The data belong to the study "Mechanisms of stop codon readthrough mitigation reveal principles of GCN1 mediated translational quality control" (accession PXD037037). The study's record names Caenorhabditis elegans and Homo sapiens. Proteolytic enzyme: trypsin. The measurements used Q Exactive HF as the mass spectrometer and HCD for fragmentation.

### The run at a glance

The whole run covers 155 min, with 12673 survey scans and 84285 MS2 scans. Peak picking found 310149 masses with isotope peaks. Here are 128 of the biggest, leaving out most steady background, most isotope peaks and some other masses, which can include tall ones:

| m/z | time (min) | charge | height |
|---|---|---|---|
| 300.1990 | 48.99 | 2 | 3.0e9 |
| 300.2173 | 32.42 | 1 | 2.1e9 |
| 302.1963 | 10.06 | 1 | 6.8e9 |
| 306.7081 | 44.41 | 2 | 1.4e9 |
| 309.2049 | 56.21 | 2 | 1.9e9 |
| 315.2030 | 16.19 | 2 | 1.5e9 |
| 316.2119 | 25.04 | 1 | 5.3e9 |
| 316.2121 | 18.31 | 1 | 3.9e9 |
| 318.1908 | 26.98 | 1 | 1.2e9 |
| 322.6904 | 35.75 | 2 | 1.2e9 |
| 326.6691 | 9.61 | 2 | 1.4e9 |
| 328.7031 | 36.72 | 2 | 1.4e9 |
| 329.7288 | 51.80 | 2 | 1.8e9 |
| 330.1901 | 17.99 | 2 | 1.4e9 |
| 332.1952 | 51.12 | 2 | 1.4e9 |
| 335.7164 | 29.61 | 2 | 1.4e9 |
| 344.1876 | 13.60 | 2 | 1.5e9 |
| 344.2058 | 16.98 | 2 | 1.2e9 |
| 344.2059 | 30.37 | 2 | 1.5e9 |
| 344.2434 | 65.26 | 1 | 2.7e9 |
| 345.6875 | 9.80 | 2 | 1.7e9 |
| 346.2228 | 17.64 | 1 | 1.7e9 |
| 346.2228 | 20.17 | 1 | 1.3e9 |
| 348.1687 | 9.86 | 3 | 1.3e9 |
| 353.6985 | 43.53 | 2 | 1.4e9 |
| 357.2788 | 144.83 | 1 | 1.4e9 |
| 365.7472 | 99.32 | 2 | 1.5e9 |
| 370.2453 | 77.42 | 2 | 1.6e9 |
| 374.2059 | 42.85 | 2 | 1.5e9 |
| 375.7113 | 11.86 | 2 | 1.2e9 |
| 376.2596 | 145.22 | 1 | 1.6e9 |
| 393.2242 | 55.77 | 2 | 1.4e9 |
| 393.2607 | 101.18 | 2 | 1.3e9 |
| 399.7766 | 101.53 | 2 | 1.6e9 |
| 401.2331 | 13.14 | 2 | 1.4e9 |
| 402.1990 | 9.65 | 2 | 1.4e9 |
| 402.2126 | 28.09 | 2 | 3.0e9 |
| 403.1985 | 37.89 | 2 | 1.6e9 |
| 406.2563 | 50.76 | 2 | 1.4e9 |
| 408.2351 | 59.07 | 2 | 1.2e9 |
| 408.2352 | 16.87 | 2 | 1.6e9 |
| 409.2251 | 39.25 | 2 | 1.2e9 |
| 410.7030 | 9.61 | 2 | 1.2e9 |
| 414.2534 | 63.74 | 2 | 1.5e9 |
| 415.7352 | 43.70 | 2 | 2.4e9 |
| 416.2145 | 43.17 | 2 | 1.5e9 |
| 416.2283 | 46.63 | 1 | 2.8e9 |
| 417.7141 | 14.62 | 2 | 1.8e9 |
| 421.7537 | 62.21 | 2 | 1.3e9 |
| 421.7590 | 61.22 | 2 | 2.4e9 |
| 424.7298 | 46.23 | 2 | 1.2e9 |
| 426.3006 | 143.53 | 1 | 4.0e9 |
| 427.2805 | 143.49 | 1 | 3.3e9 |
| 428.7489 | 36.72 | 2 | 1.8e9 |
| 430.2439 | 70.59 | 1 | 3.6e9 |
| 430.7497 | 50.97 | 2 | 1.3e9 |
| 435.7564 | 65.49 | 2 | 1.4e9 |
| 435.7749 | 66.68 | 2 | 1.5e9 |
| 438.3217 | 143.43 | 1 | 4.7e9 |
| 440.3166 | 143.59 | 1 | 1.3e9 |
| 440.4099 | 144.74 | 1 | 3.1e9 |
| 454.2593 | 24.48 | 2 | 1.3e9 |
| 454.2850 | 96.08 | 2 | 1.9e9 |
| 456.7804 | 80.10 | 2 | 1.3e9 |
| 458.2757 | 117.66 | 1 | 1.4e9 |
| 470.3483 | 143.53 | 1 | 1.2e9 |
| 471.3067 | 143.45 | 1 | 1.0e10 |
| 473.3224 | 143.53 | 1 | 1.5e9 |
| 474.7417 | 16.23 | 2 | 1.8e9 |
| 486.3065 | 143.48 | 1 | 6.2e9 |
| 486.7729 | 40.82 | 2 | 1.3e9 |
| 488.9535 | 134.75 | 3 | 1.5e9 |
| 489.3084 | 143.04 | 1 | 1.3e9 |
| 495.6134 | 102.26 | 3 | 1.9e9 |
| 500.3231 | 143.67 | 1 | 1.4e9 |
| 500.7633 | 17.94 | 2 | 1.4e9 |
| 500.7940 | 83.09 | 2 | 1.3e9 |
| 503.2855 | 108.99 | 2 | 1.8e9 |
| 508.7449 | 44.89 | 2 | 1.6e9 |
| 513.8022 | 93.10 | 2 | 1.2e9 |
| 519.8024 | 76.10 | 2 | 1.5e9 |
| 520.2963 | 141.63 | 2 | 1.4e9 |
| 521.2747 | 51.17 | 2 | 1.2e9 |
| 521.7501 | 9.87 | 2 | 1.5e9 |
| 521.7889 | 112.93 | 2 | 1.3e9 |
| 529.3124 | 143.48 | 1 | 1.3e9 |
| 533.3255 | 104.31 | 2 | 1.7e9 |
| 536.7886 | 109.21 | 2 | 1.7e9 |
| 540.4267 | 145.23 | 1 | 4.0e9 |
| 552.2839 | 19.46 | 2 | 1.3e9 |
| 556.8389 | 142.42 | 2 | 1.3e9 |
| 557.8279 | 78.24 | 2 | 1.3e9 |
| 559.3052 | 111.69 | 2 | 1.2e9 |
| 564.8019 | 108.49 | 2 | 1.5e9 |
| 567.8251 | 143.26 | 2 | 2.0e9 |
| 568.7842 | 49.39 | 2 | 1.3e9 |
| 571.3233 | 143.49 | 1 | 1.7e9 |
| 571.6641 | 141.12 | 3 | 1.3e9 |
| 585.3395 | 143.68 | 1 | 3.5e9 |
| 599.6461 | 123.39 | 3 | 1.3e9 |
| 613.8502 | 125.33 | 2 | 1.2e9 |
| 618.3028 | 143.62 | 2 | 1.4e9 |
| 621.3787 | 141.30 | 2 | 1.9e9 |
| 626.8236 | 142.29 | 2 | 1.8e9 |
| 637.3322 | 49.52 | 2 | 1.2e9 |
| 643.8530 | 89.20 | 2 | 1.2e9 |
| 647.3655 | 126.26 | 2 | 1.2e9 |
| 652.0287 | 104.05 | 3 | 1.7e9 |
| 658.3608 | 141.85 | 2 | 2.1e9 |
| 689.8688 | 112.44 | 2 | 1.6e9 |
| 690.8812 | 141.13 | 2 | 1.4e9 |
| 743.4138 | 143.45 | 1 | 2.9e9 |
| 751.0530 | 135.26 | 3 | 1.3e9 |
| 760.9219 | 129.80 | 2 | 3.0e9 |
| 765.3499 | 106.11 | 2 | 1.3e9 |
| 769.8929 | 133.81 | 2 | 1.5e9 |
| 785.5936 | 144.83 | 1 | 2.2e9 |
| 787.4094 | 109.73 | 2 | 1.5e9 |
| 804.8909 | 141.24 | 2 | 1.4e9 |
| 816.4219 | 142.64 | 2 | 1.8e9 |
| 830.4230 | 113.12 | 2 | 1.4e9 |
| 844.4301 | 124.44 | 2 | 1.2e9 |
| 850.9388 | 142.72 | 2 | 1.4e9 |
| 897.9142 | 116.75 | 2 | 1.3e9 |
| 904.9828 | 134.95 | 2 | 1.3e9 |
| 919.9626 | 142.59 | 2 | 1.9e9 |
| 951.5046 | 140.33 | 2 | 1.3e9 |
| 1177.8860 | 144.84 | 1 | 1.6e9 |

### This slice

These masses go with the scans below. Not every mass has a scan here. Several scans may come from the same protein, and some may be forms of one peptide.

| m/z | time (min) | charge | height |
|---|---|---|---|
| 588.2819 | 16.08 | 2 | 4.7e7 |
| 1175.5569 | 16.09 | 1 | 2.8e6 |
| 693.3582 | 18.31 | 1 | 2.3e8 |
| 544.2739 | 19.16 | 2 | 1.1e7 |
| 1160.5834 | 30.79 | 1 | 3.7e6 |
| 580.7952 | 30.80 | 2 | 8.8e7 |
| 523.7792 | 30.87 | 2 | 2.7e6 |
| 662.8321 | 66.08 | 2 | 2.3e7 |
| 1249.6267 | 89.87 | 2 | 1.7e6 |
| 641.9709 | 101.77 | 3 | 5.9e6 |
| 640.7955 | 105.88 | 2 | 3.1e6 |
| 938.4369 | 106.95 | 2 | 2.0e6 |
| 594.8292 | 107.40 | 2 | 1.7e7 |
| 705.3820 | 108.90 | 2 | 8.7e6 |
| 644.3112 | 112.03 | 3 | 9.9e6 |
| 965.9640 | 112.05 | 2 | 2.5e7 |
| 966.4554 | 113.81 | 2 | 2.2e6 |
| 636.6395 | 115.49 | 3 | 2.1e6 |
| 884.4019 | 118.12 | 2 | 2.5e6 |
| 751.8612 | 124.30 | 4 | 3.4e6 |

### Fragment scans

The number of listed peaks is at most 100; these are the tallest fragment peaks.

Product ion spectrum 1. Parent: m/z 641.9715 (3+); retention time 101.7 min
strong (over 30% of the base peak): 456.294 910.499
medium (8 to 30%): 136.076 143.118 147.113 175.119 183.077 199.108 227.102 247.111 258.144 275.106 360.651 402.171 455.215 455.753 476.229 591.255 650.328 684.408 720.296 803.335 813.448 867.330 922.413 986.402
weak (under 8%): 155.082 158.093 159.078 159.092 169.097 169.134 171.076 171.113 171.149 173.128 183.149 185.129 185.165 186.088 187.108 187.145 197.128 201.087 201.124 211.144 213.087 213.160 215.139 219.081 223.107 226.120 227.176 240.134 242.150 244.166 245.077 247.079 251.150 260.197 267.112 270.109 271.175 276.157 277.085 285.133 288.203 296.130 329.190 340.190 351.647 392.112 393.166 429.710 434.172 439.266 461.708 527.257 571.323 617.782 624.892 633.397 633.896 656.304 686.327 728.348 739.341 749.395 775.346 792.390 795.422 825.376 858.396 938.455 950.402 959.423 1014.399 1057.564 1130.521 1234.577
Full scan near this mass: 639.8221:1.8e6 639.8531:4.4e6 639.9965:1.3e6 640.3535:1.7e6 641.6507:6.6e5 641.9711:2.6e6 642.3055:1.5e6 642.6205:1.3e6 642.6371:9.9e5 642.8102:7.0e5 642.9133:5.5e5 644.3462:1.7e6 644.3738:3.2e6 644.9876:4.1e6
Candidate sequences:
1) RTAM[Oxidation]DEM[Oxidation]FPELDPAIR: 0.99
Source protein: Dynein regulatory complex subunit 4 (CELE_Y18D10A.11, Q9XW20)
Explained peaks: 175.119: y1 +R, 288.203: y2 +I, 456.294: y4 +PA, 571.323: y5 +D, 684.408: y6 +L, 813.448: y7 +E, 910.499: y8 +P, 455.753: y8++, 1057.564: y9 +F, 329.190: b3 +RTA, 476.229: b4 +M[Oxidation], 591.255: b5 +D, 296.130: b5++, 720.296: b6 +E, 360.651: b6++, 867.330: b7 +M[Oxidation], 434.172: b7++, 1014.399: b8 +F, 158.093: y1-NH3, 271.175: y2-NH3, 439.266: y4-NH3, 795.422: y7-H2O, 825.376: y14-NH3++, 527.257: b5-CH4SO, 656.304: b6-CH4SO, 351.647: b6-H2O++, 803.335: b7-CH4SO, 950.402: b8-CH4SO, 986.402: a8, 169.097: PA internal, 185.129: AI internal, 199.108: PE-CO internal, 213.087: DP internal, 219.081: AM[Oxidation] internal, 227.102: PE internal, 245.077: DE internal, 277.085: EM[Oxidation] internal, 392.112: M[Oxidation]DE internal, 455.215: PELD internal

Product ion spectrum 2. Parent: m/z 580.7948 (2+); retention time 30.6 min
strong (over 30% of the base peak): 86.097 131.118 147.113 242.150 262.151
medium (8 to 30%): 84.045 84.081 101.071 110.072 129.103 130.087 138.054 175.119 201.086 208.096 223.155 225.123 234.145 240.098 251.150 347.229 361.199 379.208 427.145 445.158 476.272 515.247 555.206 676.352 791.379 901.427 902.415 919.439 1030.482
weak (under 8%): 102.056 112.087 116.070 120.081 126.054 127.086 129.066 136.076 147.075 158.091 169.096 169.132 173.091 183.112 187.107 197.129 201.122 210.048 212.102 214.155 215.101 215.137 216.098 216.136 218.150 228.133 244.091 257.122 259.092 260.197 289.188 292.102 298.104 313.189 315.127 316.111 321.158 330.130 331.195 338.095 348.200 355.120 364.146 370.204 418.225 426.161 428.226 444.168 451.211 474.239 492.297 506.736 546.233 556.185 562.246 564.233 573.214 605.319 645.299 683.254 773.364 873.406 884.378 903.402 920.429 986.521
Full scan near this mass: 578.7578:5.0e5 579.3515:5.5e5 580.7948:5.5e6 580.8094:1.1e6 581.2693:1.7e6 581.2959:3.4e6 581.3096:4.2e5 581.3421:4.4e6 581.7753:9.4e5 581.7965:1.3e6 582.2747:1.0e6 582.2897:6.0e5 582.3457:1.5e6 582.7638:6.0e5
Candidate sequences:
1) LQQDAEEISK: 0.99
Source protein: Dynein regulatory complex subunit 4 (CELE_Y18D10A.11, Q9XW20)
Explained peaks: 147.113: y1 +K, 234.145: y2 +S, 347.229: y3 +I, 476.272: y4 +E, 605.319: y5 +E, 676.352: y6 +A, 791.379: y7 +D, 919.439: y8 +Q, 242.150: b2 +LQ, 129.103: y1-H2O, 130.087: y1-NH3, 216.136: y2-H2O, 773.364: y7-H2O, 901.427: y8-H2O, 902.415: y8-NH3, 515.247: y9-H2O++, 225.123: b2-NH3, 214.155: a2, 330.130: AEE internal, 445.158: DAEE internal, 84.045: immonium E-H2O, 84.081: immonium K-NH3, 86.097: immonium L/I, 101.071: immonium Q, 102.056: immonium E

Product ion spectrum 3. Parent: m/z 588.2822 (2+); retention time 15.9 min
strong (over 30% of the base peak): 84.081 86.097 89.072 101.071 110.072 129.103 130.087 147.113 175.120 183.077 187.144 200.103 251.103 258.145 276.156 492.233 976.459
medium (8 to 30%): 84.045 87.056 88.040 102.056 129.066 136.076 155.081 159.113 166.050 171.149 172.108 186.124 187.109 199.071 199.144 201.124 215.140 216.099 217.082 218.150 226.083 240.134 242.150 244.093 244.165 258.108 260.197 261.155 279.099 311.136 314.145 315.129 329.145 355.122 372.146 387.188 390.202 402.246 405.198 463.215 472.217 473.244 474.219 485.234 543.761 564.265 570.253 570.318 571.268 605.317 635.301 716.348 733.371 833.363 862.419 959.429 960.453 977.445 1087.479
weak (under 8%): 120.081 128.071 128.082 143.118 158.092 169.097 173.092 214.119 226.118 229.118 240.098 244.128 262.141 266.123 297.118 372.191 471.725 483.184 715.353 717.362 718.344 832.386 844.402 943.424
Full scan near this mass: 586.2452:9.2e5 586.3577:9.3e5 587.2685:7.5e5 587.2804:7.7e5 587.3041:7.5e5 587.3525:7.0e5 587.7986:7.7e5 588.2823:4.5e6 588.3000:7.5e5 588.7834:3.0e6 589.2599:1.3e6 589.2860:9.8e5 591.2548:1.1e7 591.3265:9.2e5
Candidate sequences:
1) AQNEQLSEEK: 0.99
Source protein: Dynein regulatory complex subunit 4 (CELE_Y18D10A.11, Q9XW20)
Explained peaks: 147.113: y1 +K, 276.156: y2 +E, 405.198: y3 +E, 492.233: y4 +S, 605.317: y5 +L, 733.371: y6 +Q, 862.419: y7 +E, 976.459: y8 +N, 200.103: b2 +AQ, 314.145: b3 +N, 129.103: y1-H2O, 130.087: y1-NH3, 258.145: y2-H2O, 387.188: y3-H2O, 474.219: y4-H2O, 715.353: y6-H2O, 716.348: y6-NH3, 844.402: y7-H2O, 959.429: y8-NH3, 1087.479: y9-NH3, 543.761: y9-H2O++, 183.077: b2-NH3, 297.118: b3-NH3, 172.108: a2, 485.234: NEQL internal, 84.045: immonium E-H2O, 84.081: immonium K-NH3, 86.097: immonium L/I, 87.056: immonium N, 101.071: immonium Q, 102.056: immonium E

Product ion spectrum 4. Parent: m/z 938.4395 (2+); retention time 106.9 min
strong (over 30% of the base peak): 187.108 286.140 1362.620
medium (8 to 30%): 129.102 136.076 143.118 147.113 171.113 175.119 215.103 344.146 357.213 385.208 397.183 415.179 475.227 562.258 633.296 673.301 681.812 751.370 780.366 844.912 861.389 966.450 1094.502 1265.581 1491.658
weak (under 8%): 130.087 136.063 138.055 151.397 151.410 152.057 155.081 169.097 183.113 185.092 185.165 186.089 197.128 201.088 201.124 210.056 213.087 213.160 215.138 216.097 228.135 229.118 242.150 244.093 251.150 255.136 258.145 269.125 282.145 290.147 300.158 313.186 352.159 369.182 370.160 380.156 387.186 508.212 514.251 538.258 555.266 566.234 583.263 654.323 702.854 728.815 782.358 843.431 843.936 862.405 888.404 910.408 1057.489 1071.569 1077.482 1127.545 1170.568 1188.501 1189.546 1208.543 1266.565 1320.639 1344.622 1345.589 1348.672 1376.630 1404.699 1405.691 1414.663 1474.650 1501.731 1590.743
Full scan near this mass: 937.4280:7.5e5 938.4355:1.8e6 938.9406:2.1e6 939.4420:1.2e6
Candidate sequences:
1) AVDVEPGNQWFASGGADR: 0.99
Source protein: Pleiotropic regulator 1 (plrg-1, G5EEL2)
Explained peaks: 175.119: y1 +R, 290.147: y2 +D, 475.227: y5 +GGA, 562.258: y6 +S, 633.296: y7 +A, 780.366: y8 +F, 966.450: y9 +W, 1094.502: y10 +Q, 1208.543: y11 +N, 1265.581: y12 +G, 1362.620: y13 +P, 681.812: y13++, 1491.658: y14 +E, 1590.743: y15 +V, 171.113: b2 +AV, 286.140: b3 +D, 385.208: b4 +V, 514.251: b5 +E, 1077.482: y10-NH3, 1344.622: y13-H2O, 1345.589: y13-NH3, 673.301: y13-NH3++, 1474.650: y14-NH3, 143.118: a2, 258.145: a3, 357.213: a4, 155.081: PG internal, 186.089: GGA internal, 187.108: VD-CO internal, 201.124: VE-CO internal, 215.103: VD internal, 216.097: ASG internal, 229.118: VE internal, 244.093: GAD internal, 269.125: PGN internal, 344.146: DVE internal, 397.183: PGNQ internal, 583.263: PGNQW internal

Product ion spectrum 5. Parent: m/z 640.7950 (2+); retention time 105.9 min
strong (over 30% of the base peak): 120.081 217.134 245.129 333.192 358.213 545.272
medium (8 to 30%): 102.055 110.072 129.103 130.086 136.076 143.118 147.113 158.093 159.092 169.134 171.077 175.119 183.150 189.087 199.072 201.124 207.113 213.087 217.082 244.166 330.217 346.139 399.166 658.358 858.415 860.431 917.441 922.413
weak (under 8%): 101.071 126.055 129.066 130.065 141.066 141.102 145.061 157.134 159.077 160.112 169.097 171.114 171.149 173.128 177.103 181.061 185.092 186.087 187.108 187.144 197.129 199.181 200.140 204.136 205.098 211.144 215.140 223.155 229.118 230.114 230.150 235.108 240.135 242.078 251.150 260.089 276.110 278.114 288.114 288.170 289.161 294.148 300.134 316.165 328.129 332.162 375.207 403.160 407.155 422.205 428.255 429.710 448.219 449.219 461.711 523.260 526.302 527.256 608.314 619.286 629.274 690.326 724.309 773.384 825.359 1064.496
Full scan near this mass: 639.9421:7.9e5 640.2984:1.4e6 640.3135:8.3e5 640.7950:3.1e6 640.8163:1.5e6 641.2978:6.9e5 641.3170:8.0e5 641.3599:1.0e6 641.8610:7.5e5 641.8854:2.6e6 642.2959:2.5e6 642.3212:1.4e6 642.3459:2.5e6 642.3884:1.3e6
Candidate sequences:
1) ESFGSDIPDWK: 0.99
Source protein: a variant or close relative of glucuronosyltransferase (ugt-29, H2L0C9)
Explained peaks: 147.113: y1 +K, 333.192: y2 +W, 448.219: y3 +D, 545.272: y4 +P, 658.358: y5 +I, 773.384: y6 +D, 917.441: y8 +GS, 1064.496: y9 +F, 217.082: b2 +ES, 129.103: y1-H2O, 130.086: y1-NH3, 316.165: y2-NH3, 527.256: y4-H2O, 199.072: b2-H2O, 346.139: b3-H2O, 403.160: b4-H2O, 102.055: a1, 189.087: a2, 242.078: GSD-H2O internal, 260.089: GSD internal, 399.166: PDW internal, 407.155: FGSD internal, 120.081: immonium F, 159.092: immonium W

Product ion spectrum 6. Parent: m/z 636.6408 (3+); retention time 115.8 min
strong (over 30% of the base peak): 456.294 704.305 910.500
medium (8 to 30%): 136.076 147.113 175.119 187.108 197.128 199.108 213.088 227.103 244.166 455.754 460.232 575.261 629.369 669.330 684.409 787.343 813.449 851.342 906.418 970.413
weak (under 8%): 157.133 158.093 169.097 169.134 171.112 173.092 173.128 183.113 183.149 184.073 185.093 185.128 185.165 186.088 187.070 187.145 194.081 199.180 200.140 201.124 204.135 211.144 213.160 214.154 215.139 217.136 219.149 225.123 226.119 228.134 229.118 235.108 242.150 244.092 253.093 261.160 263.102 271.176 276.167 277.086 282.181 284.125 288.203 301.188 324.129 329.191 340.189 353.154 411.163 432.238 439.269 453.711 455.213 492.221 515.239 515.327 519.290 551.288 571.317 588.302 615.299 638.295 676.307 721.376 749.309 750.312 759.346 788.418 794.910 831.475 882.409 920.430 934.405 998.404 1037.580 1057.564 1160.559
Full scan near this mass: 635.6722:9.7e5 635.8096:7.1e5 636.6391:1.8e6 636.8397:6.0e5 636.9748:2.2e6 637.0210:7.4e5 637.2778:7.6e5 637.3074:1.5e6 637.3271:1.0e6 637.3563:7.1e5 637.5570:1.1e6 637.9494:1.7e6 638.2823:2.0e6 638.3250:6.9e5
Relative to scan 1, the neutral mass is about 15.99 Da lighter. Shared peaks include that scan's y2, y4, y5, y6, y7, y8, y8++ and y9. Moved by the same mass: scan 1's b4 to 460.232, b5 to 575.261, b6 to 704.305, b7 to 851.342, b8 to 998.404.
Candidate sequences:
1) RTAMDEM[Oxidation]FPELDPAIR: 0.99
Source protein: Dynein regulatory complex subunit 4 (CELE_Y18D10A.11, Q9XW20)
Explained peaks: 175.119: y1 +R, 288.203: y2 +I, 456.294: y4 +PA, 571.317: y5 +D, 684.409: y6 +L, 813.449: y7 +E, 910.500: y8 +P, 455.754: y8++, 1057.564: y9 +F, 329.191: b3 +RTA, 460.232: b4 +M, 575.261: b5 +D, 704.305: b6 +E, 851.342: b7 +M[Oxidation], 998.404: b8 +F, 158.093: y1-NH3, 271.176: y2-NH3, 439.269: y4-NH3, 787.343: b7-CH4SO, 934.405: b8-CH4SO, 432.238: a4, 676.307: a6, 970.413: a8, 157.133: AI-CO internal, 169.097: PA internal, 173.092: TA internal, 185.093: DP-CO internal, 185.128: AI internal, 199.108: PE-CO internal, 201.124: LD-CO internal, 213.088: DP internal, 227.103: PE internal, 229.118: LD internal, 277.086: EM[Oxidation] internal, 282.181: PAI internal, 284.125: DPA internal, 340.189: PEL internal, 455.213: PELD internal

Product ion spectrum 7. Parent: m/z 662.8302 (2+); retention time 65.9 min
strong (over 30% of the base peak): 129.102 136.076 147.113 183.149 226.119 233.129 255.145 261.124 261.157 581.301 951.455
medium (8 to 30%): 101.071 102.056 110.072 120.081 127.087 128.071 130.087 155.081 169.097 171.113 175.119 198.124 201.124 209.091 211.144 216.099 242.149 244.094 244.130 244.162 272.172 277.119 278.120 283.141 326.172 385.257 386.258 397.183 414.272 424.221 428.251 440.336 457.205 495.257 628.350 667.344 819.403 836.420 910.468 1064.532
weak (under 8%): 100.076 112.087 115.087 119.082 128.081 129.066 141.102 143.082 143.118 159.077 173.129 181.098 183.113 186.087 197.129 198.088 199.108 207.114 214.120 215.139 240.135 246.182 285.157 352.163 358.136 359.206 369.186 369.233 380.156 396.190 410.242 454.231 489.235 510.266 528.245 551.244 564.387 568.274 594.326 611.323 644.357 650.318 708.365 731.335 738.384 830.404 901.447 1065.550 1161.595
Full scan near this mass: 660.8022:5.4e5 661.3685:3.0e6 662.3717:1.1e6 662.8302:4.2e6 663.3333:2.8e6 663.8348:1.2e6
Candidate sequences:
1) YPLDQNVAYNK: 0.99
Source protein: Probable 4-aminobutyrate aminotransferase, mitochondrial (gta-1, Q21217)
Explained peaks: 147.113: y1 +K, 261.157: y2 +N, 424.221: y3 +Y, 495.257: y4 +A, 594.326: y5 +V, 708.365: y6 +N, 836.420: y7 +Q, 951.455: y8 +D, 1064.532: y9 +L, 1161.595: y10 +P, 581.301: y10++, 261.124: b2 +YP, 489.235: b4 +LD, 731.335: b6 +QN, 830.404: b7 +V, 901.447: b8 +A, 129.102: y1-H2O, 130.087: y1-NH3, 244.130: y2-NH3, 819.403: y7-NH3, 233.129: a2, 285.157: NVA internal, 326.172: PLD internal, 358.136: DQN internal, 454.231: PLDQ internal, 457.205: DQNV internal, 568.274: PLDQN internal, 667.344: PLDQNV internal, 101.071: immonium Q, 136.076: immonium Y

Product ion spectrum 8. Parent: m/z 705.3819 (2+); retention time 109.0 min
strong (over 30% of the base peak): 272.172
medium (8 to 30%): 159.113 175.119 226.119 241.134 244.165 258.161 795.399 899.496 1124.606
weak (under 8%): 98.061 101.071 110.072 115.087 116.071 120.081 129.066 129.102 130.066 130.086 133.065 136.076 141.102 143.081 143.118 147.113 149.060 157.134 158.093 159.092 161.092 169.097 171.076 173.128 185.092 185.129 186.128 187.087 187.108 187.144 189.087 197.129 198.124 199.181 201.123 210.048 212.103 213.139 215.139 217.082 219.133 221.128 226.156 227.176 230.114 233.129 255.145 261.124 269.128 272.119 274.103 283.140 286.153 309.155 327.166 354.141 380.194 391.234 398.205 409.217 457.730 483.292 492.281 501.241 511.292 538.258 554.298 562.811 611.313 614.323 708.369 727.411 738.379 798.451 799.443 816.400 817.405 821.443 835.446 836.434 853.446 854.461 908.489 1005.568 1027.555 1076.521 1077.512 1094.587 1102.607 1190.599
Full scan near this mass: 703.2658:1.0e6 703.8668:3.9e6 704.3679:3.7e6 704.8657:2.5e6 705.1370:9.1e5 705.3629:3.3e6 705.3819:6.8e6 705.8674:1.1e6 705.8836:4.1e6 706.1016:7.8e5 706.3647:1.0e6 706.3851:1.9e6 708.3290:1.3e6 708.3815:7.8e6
Candidate sequences:
1) WVPQTALLNDPR: 0.99
Source protein: glucuronosyltransferase (ugt-29, H2L0C9)
Explained peaks: 175.119: y1 +R, 272.172: y2 +P, 501.241: y4 +ND, 614.323: y5 +L, 727.411: y6 +L, 798.451: y7 +A, 899.496: y8 +T, 1027.555: y9 +Q, 1124.606: y10 +P, 562.811: y10++, 286.153: b2 +WV, 158.093: y1-NH3, 255.145: y2-NH3, 554.298: y10-NH3++, 258.161: a2, 157.134: AL-CO internal, 185.129: AL internal, 197.129: VP internal, 198.124: PQ-CO internal, 199.181: LL-CO internal, 212.103: QT-H2O internal, 226.119: PQ internal, 227.176: LL internal, 230.114: QT internal, 309.155: PQT-H2O internal, 327.166: PQT internal, 398.205: PQTA internal, 511.292: PQTAL internal, 101.071: immonium Q, 159.092: immonium W

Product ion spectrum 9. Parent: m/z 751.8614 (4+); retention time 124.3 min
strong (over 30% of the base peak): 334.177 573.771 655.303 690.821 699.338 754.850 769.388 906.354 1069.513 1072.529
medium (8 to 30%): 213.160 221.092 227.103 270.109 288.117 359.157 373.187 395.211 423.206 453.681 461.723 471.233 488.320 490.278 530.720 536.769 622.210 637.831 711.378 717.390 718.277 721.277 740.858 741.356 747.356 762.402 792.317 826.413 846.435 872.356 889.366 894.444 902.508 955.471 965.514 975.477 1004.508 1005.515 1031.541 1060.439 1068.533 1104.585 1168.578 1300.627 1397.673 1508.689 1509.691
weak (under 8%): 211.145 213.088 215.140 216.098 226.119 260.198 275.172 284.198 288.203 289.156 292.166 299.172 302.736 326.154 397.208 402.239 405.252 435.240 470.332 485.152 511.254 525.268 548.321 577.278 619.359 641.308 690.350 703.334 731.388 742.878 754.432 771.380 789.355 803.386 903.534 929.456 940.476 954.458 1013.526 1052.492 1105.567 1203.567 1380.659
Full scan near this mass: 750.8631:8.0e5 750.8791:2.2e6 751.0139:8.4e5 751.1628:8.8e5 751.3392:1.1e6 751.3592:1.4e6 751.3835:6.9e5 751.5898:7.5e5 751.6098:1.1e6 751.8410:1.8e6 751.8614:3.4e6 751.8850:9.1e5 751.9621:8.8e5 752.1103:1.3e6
Candidate sequences:
1) RAQDLFYHDYAQPPPMPEENDSLIR picked at isotope +2: 0.99
Source protein: Pleiotropic regulator 1 (plrg-1, G5EEL2)
Explained peaks: 288.203: y2 +IR, 488.320: y4 +SL, 717.390: y6 +ND, 846.435: y7 +E, 975.477: y8 +E, 1072.529: y9 +P, 536.769: y9++, 1203.567: y10 +M, 1300.627: y11 +P, 1397.673: y12 +P, 699.338: y12++, 471.233: b4, 731.388: b6 +LF, 894.444: b7 +Y, 573.771: b9++ +HD, 655.303: b10++ +Y, 690.821: b11++ +A, 1508.689: b12 +Q, 754.850: b12++, 292.166: PPP internal, 326.154: PPM internal, 423.206: PPPM internal, 1509.691: b12 13C

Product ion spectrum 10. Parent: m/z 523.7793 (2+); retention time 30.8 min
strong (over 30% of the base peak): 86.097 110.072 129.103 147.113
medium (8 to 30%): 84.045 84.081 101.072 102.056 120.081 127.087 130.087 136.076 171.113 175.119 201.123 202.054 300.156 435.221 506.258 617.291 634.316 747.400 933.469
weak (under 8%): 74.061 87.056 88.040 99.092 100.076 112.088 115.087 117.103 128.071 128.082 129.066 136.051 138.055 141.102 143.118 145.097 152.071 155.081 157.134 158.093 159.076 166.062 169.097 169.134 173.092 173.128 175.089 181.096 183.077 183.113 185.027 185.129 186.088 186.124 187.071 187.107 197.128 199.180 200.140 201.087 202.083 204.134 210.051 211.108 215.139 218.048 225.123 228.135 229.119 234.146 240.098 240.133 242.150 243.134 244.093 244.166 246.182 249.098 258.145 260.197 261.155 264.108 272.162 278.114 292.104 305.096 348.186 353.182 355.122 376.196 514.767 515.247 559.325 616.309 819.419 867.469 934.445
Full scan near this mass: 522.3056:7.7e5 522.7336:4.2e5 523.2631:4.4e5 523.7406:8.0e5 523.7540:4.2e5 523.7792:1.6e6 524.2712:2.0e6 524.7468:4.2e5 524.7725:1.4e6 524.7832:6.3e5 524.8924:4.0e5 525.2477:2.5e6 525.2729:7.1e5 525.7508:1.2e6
Candidate sequences:
1) LGELQASSGGK: 0.99
Source protein: Probable 4-aminobutyrate aminotransferase, mitochondrial (gta-1, Q21217)
Explained peaks: 147.113: y1 +K, 204.134: y2 +G, 261.155: y3 +G, 348.186: y4 +S, 435.221: y5 +S, 506.258: y6 +A, 634.316: y7 +Q, 747.400: y8 +L, 933.469: y10 +GE, 171.113: b2 +LG, 300.156: b3 +E, 129.103: y1-H2O, 130.087: y1-NH3, 186.124: y2-H2O, 187.107: y2-NH3, 616.309: y7-H2O, 617.291: y7-NH3, 143.118: a2, 272.162: a3, 202.083: SGG internal, 84.045: immonium E-H2O, 84.081: immonium K-NH3, 86.097: immonium L/I, 101.072: immonium Q, 102.056: immonium E

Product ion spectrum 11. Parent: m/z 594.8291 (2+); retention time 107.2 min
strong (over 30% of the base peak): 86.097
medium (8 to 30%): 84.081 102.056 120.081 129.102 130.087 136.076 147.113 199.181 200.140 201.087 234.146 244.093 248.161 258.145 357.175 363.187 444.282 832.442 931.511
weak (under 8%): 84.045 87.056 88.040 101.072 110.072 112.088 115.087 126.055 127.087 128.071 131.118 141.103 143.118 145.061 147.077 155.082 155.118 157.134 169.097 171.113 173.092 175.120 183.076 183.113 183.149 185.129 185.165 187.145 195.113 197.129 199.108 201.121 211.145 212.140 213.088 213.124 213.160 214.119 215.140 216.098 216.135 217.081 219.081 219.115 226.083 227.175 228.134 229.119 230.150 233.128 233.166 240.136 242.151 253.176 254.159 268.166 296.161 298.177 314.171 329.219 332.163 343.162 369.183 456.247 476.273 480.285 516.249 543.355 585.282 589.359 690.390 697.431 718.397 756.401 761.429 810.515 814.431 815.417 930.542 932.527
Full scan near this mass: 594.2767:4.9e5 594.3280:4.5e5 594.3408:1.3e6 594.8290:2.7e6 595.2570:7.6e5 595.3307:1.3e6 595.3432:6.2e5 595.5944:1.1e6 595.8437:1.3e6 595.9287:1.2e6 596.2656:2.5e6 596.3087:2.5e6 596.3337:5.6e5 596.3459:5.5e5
Candidate sequences:
1) SGLVNELIDTK: 0.99
Source protein: Dynein regulatory complex subunit 4 (CELE_Y18D10A.11, Q9XW20)
Explained peaks: 147.113: y1 +K, 248.161: y2 +T, 363.187: y3 +D, 476.273: y4 +I, 589.359: y5 +L, 718.397: y6 +E, 832.442: y7 +N, 931.511: y8 +V, 145.061: b2 +SG, 258.145: b3 +L, 129.102: y1-H2O, 130.087: y1-NH3, 814.431: y7-H2O, 815.417: y7-NH3, 240.136: b3-H2O, 230.150: a3, 143.118: GL-CO internal, 171.113: GL internal, 185.165: LV-CO internal, 199.181: LI-CO internal, 213.160: LV internal, 214.119: VN internal, 216.098: NE-CO internal, 217.081: DT internal, 226.083: NE-H2O internal, 227.175: LI internal, 229.119: ID internal, 244.093: NE internal, 343.162: VNE internal, 357.175: NEL internal, 456.247: LVNE internal, 84.045: immonium E-H2O, 84.081: immonium K-NH3, 86.097: immonium L/I, 87.056: immonium N, 88.040: immonium D, 102.056: immonium E

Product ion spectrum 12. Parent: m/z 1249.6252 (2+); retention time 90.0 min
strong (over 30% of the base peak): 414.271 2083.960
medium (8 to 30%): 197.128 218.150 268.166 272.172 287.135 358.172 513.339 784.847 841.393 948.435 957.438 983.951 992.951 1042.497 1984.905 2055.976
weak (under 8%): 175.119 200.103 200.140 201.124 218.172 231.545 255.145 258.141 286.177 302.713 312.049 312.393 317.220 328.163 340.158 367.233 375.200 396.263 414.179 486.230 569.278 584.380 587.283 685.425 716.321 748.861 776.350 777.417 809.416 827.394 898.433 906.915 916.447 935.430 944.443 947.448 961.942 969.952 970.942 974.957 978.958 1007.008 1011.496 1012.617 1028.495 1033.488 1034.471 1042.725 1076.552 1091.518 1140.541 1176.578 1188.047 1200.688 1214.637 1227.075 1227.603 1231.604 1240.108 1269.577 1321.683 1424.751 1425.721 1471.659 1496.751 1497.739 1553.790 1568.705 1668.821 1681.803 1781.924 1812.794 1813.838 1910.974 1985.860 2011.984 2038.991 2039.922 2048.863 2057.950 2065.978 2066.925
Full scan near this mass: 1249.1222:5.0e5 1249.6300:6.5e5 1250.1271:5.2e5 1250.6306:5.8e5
Candidate sequences:
1) SAQAQTELDESHRDIMTAVPVAK picked at isotope +1: 0.99
Source protein: Dynein regulatory complex subunit 4 (CELE_Y18D10A.11, Q9XW20)
Explained peaks: 218.150: y2 +AK, 317.220: y3 +V, 414.271: y4 +P, 513.339: y5 +V, 584.380: y6 +A, 685.425: y7 +T, 1200.688: y11, 1424.751: y13 +SH, 1553.790: y14 +E, 777.417: y14++, 1668.821: y15 +D, 1781.924: y16 +L, 1910.974: y17 +E, 2011.984: y18 +T, 287.135: b3 +SAQ, 358.172: b4 +A, 486.230: b5 +Q, 587.283: b6 +T, 716.321: b7 +E, 944.443: b9 +LD, 1568.705: b14, 784.847: b14++, 1681.803: b15 +I, 841.393: b15++, 1812.794: b16 +M, 906.915: b16++, 957.438: b17++ +T, 1984.905: b18 +A, 992.951: b18++, 2083.960: b19 +V, 1042.497: b19++, 1140.541: b21++ +PV, 200.140: y2-H2O, 201.124: y2-NH3, 396.263: y4-H2O, 340.158: b4-H2O, 569.278: b6-H2O, 776.350: b14-NH3++, 948.435: b17-H2O++, 983.951: b18-H2O++, 2065.978: b19-H2O, 2066.925: b19-NH3, 1033.488: b19-H2O++, 2055.976: a19, 1240.108: p-H2O++, 197.128: VP internal, 200.103: AQ internal, 268.166: AVP internal, 328.163: QAQ internal, 367.233: AVPV internal

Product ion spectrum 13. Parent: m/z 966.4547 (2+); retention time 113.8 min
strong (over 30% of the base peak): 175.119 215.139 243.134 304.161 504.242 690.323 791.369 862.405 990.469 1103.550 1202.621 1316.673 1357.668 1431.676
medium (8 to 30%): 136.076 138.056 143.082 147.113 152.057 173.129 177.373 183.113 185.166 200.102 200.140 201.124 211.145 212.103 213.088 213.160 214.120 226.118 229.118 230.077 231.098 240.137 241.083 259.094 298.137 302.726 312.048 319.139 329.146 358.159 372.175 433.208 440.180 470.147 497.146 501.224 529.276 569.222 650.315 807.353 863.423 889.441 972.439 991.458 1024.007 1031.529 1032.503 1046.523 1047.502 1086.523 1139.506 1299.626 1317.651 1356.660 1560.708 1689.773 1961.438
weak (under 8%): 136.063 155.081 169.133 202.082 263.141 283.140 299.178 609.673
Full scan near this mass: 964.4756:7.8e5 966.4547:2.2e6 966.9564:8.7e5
Candidate sequences:
1) LEEENN[Deamidated]VLQATWAEER: 0.60
2) LEEEN[Deamidated]NVLQATWAEER: 0.40
The peaks do not settle the modification site.
Source protein: Dynein regulatory complex subunit 4 (CELE_Y18D10A.11, Q9XW20)
Explained peaks under the best match: 175.119: y1 +R, 304.161: y2 +E, 433.208: y3 +E, 504.242: y4 +A, 690.323: y5 +W, 791.369: y6 +T, 862.405: y7 +A, 990.469: y8 +Q, 1103.550: y9 +L, 1202.621: y10 +V, 1317.651: y11 +N[Deamidated], 1431.676: y12 +N, 1560.708: y13 +E, 1689.773: y14 +E, 243.134: b2 +LE, 372.175: b3 +E, 501.224: b4 +E, 972.439: y8-H2O, 1086.523: y9-NH3, 1299.626: y11-H2O, 650.315: y11-H2O++, 215.139: a2, 185.166: VL-CO internal, 200.102: QA internal, 202.082: NN[Deamidated]-CO internal, 213.160: VL internal, 230.077: NN[Deamidated] internal, 231.098: EE-CO internal, 241.083: EE-H2O internal, 259.094: EE internal, 329.146: NN[Deamidated]V internal

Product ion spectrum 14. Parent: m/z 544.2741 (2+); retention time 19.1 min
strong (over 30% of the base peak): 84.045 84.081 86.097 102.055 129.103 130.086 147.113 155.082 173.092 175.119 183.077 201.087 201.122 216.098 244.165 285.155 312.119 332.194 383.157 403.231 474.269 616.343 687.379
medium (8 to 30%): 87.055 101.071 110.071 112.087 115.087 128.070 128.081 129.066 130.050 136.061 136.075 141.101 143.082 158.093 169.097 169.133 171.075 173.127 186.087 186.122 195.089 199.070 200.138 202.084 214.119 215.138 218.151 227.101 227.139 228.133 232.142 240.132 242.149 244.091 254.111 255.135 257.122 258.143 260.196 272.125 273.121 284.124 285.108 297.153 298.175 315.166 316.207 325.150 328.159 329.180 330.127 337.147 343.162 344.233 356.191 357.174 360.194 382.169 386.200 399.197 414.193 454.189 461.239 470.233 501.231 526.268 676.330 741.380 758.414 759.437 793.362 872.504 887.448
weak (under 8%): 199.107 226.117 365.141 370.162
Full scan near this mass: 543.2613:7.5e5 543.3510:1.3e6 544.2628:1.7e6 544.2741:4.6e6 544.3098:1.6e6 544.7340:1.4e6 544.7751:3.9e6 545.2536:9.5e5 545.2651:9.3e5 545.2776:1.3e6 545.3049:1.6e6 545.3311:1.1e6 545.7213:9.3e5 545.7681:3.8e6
Candidate sequences:
1) EAEAAAAAANAK: 0.99
Source protein: Modifier of protein aggregation 4 (moag-4, Q9BKU8)
Explained peaks: 147.113: y1 +K, 218.151: y2 +A, 332.194: y3 +N, 403.231: y4 +A, 474.269: y5 +A, 616.343: y7 +AA, 687.379: y8 +A, 758.414: y9 +A, 201.087: b2 +EA, 330.127: b3 +E, 129.103: y1-H2O, 130.086: y1-NH3, 200.138: y2-H2O, 201.122: y2-NH3, 315.166: y3-NH3, 386.200: y4-NH3, 183.077: b2-H2O, 312.119: b3-H2O, 383.157: b4-H2O, 454.189: b5-H2O, 102.055: a1, 173.092: a2, 115.087: AA-CO internal, 143.082: AA internal, 158.093: AN-CO internal, 186.087: AN internal, 214.119: AAA internal, 272.125: AEA internal, 285.155: AAAA internal, 328.159: AAAN internal, 343.162: AEAA internal, 84.045: immonium E-H2O, 84.081: immonium K-NH3, 87.055: immonium N

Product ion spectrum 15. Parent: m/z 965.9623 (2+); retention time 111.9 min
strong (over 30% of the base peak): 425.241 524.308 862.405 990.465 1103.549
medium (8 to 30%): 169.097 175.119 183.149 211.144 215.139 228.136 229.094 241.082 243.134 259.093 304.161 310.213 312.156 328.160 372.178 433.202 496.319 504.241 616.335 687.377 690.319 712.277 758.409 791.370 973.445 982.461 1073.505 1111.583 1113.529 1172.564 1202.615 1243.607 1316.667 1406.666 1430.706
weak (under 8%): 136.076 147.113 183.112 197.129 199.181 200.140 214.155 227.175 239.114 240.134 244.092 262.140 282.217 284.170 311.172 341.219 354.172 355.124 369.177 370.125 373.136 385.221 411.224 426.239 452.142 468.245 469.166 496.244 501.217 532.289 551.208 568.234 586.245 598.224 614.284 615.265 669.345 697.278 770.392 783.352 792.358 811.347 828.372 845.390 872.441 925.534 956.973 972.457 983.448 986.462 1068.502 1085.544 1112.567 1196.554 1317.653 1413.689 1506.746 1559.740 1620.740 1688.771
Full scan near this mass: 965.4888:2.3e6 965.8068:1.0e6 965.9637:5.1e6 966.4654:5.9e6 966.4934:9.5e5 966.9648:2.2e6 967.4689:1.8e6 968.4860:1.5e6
Candidate sequences:
1) LEEENNVLQATWAEER: 0.99
Source protein: Dynein regulatory complex subunit 4 (CELE_Y18D10A.11, Q9XW20)
Explained peaks: 175.119: y1 +R, 304.161: y2 +E, 433.202: y3 +E, 504.241: y4 +A, 690.319: y5 +W, 791.370: y6 +T, 862.405: y7 +A, 990.465: y8 +Q, 1103.549: y9 +L, 1202.615: y10 +V, 1316.667: y11 +N, 1430.706: y12 +N, 1559.740: y13 +E, 1688.771: y14 +E, 243.134: b2 +LE, 372.178: b3 +E, 501.217: b4 +E, 615.265: b5 +N, 828.372: b7 +NV, 845.390: y7-NH3, 972.457: y8-H2O, 973.445: y8-NH3, 1085.544: y9-H2O, 1413.689: y12-NH3, 354.172: b3-H2O, 712.277: b6-NH3, 811.347: b7-NH3, 215.139: a2, 229.094: NN internal, 241.082: EE-H2O internal, 244.092: EN internal, 259.093: EE internal, 328.160: NNV internal, 341.219: VLQ internal, 355.124: EEN-H2O internal, 373.136: EEN internal

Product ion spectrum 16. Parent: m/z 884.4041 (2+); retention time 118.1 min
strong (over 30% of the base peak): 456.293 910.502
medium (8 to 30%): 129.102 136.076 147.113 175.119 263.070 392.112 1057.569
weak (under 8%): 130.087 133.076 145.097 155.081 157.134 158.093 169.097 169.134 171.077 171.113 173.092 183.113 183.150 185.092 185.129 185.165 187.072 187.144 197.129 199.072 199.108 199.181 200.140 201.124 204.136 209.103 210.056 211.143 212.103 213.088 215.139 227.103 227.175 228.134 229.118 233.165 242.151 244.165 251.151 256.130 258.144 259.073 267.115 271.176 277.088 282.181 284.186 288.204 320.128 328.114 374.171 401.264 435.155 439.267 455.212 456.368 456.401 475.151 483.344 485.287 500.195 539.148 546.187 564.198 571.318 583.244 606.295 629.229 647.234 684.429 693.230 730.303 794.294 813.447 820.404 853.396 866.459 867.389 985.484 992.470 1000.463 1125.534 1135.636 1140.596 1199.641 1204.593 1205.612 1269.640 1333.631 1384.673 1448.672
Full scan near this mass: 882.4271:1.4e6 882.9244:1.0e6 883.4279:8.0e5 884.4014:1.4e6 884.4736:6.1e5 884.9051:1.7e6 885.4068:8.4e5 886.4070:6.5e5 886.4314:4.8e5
Compared with scan 6, this peptide measures about 140.11 Da lighter. Shared peaks include scan 6's y1, y2, y4, y5, y7, y8 and y9. Moved by the same mass: that scan's b4 to 320.128 (b3 here), b5 to 435.155 (b4 here), b6 to 564.198 (b5 here).
Candidate sequences:
1) TAM[Oxidation]DEM[Oxidation]FPELDPAIR: 0.99
Source protein: Dynein regulatory complex subunit 4 (CELE_Y18D10A.11, Q9XW20)
Explained peaks: 175.119: y1 +R, 288.204: y2 +I, 456.293: y4 +PA, 571.318: y5 +D, 813.447: y7 +EL, 910.502: y8 +P, 1057.569: y9 +F, 1204.593: y10 +M[Oxidation], 1448.672: y12 +DE, 173.092: b2 +TA, 320.128: b3 +M[Oxidation], 435.155: b4 +D, 564.198: b5 +E, 158.093: y1-NH3, 271.176: y2-NH3, 439.267: y4-NH3, 1269.640: y11-CH4SO, 1384.673: y12-CH4SO, 155.081: b2-H2O, 256.130: b3-CH4SO, 546.187: b5-H2O, 647.234: b6-CH4SO, 145.097: a2, 157.134: AI-CO internal, 169.097: PA internal, 185.092: DP-CO internal, 185.129: AI internal, 199.108: PE-CO internal, 201.124: LD-CO internal, 213.088: DP internal, 227.103: PE internal, 229.118: LD internal, 259.073: EM[Oxidation]-H2O internal, 263.070: M[Oxidation]D internal, 277.088: EM[Oxidation] internal, 282.181: PAI internal, 374.171: FPE internal, 392.112: M[Oxidation]DE internal, 455.212: PELD internal, 539.148: M[Oxidation]DEM[Oxidation] internal

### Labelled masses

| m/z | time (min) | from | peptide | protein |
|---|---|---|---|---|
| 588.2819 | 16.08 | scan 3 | AQNEQLSEEK | Dynein regulatory complex subunit 4 (Q9XW20) |
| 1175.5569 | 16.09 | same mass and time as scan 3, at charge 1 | AQNEQLSEEK | Dynein regulatory complex subunit 4 (Q9XW20) |
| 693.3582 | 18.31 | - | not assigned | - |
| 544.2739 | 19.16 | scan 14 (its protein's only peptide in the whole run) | EAEAAAAAANAK | moag-4 (rests on one peptide) |
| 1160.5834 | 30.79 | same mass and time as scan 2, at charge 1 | LQQDAEEISK | Dynein regulatory complex subunit 4 (Q9XW20) |
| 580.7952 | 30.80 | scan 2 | LQQDAEEISK | Dynein regulatory complex subunit 4 (Q9XW20) |
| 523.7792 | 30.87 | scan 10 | LGELQASSGGK | gta-1 |
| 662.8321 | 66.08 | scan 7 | YPLDQNVAYNK | gta-1 |
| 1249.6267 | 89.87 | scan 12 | SAQAQTELDESHRDIMTAVPVAK picked at isotope +1 | Dynein regulatory complex subunit 4 (Q9XW20) |
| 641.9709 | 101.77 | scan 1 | RTAM[Oxidation]DEM[Oxidation]FPELDPAIR | Dynein regulatory complex subunit 4 (Q9XW20) |
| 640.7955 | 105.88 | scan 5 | ESFGSDIPDWK | a variant or close relative of ugt-29 |
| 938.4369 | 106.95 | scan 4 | AVDVEPGNQWFASGGADR | plrg-1 |
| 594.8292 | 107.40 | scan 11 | SGLVNELIDTK | Dynein regulatory complex subunit 4 (Q9XW20) |
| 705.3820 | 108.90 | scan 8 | WVPQTALLNDPR | ugt-29 |
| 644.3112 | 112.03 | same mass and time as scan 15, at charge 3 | LEEENNVLQATWAEER | Dynein regulatory complex subunit 4 (Q9XW20) |
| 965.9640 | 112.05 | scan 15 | LEEENNVLQATWAEER | Dynein regulatory complex subunit 4 (Q9XW20) |
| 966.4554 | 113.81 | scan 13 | LEEENN[Deamidated]VLQATWAEER (site uncertain) | Dynein regulatory complex subunit 4 (Q9XW20) |
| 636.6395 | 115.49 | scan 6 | RTAMDEM[Oxidation]FPELDPAIR | Dynein regulatory complex subunit 4 (Q9XW20) |
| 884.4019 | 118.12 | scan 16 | TAM[Oxidation]DEM[Oxidation]FPELDPAIR | Dynein regulatory complex subunit 4 (Q9XW20) |
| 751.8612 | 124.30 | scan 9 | RAQDLFYHDYAQPPPMPEENDSLIR picked at isotope +2 | plrg-1 |

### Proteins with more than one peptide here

- Scans 1, 2, 3, 6, 11, 12, 13, 15 and 16: 7 peptides of Dynein regulatory complex subunit 4 (CELE_Y18D10A.11, Q9XW20). These scans cover residues 34-43, 86-95, 146-172 and 178-216 of its 248 residues.
- Scans 4 and 9: 2 peptides of Pleiotropic regulator 1 (plrg-1, G5EEL2). These scans cover residues 42-66 and 189-206 of its 494 residues.
- Scans 5 and 8: 2 peptides of glucuronosyltransferase (ugt-29, H2L0C9) or of its close relatives.
- Scans 7 and 10: 2 peptides of Probable 4-aminobutyrate aminotransferase, mitochondrial (gta-1, Q21217). These scans cover residues 237-247 and 403-413 of its 483 residues.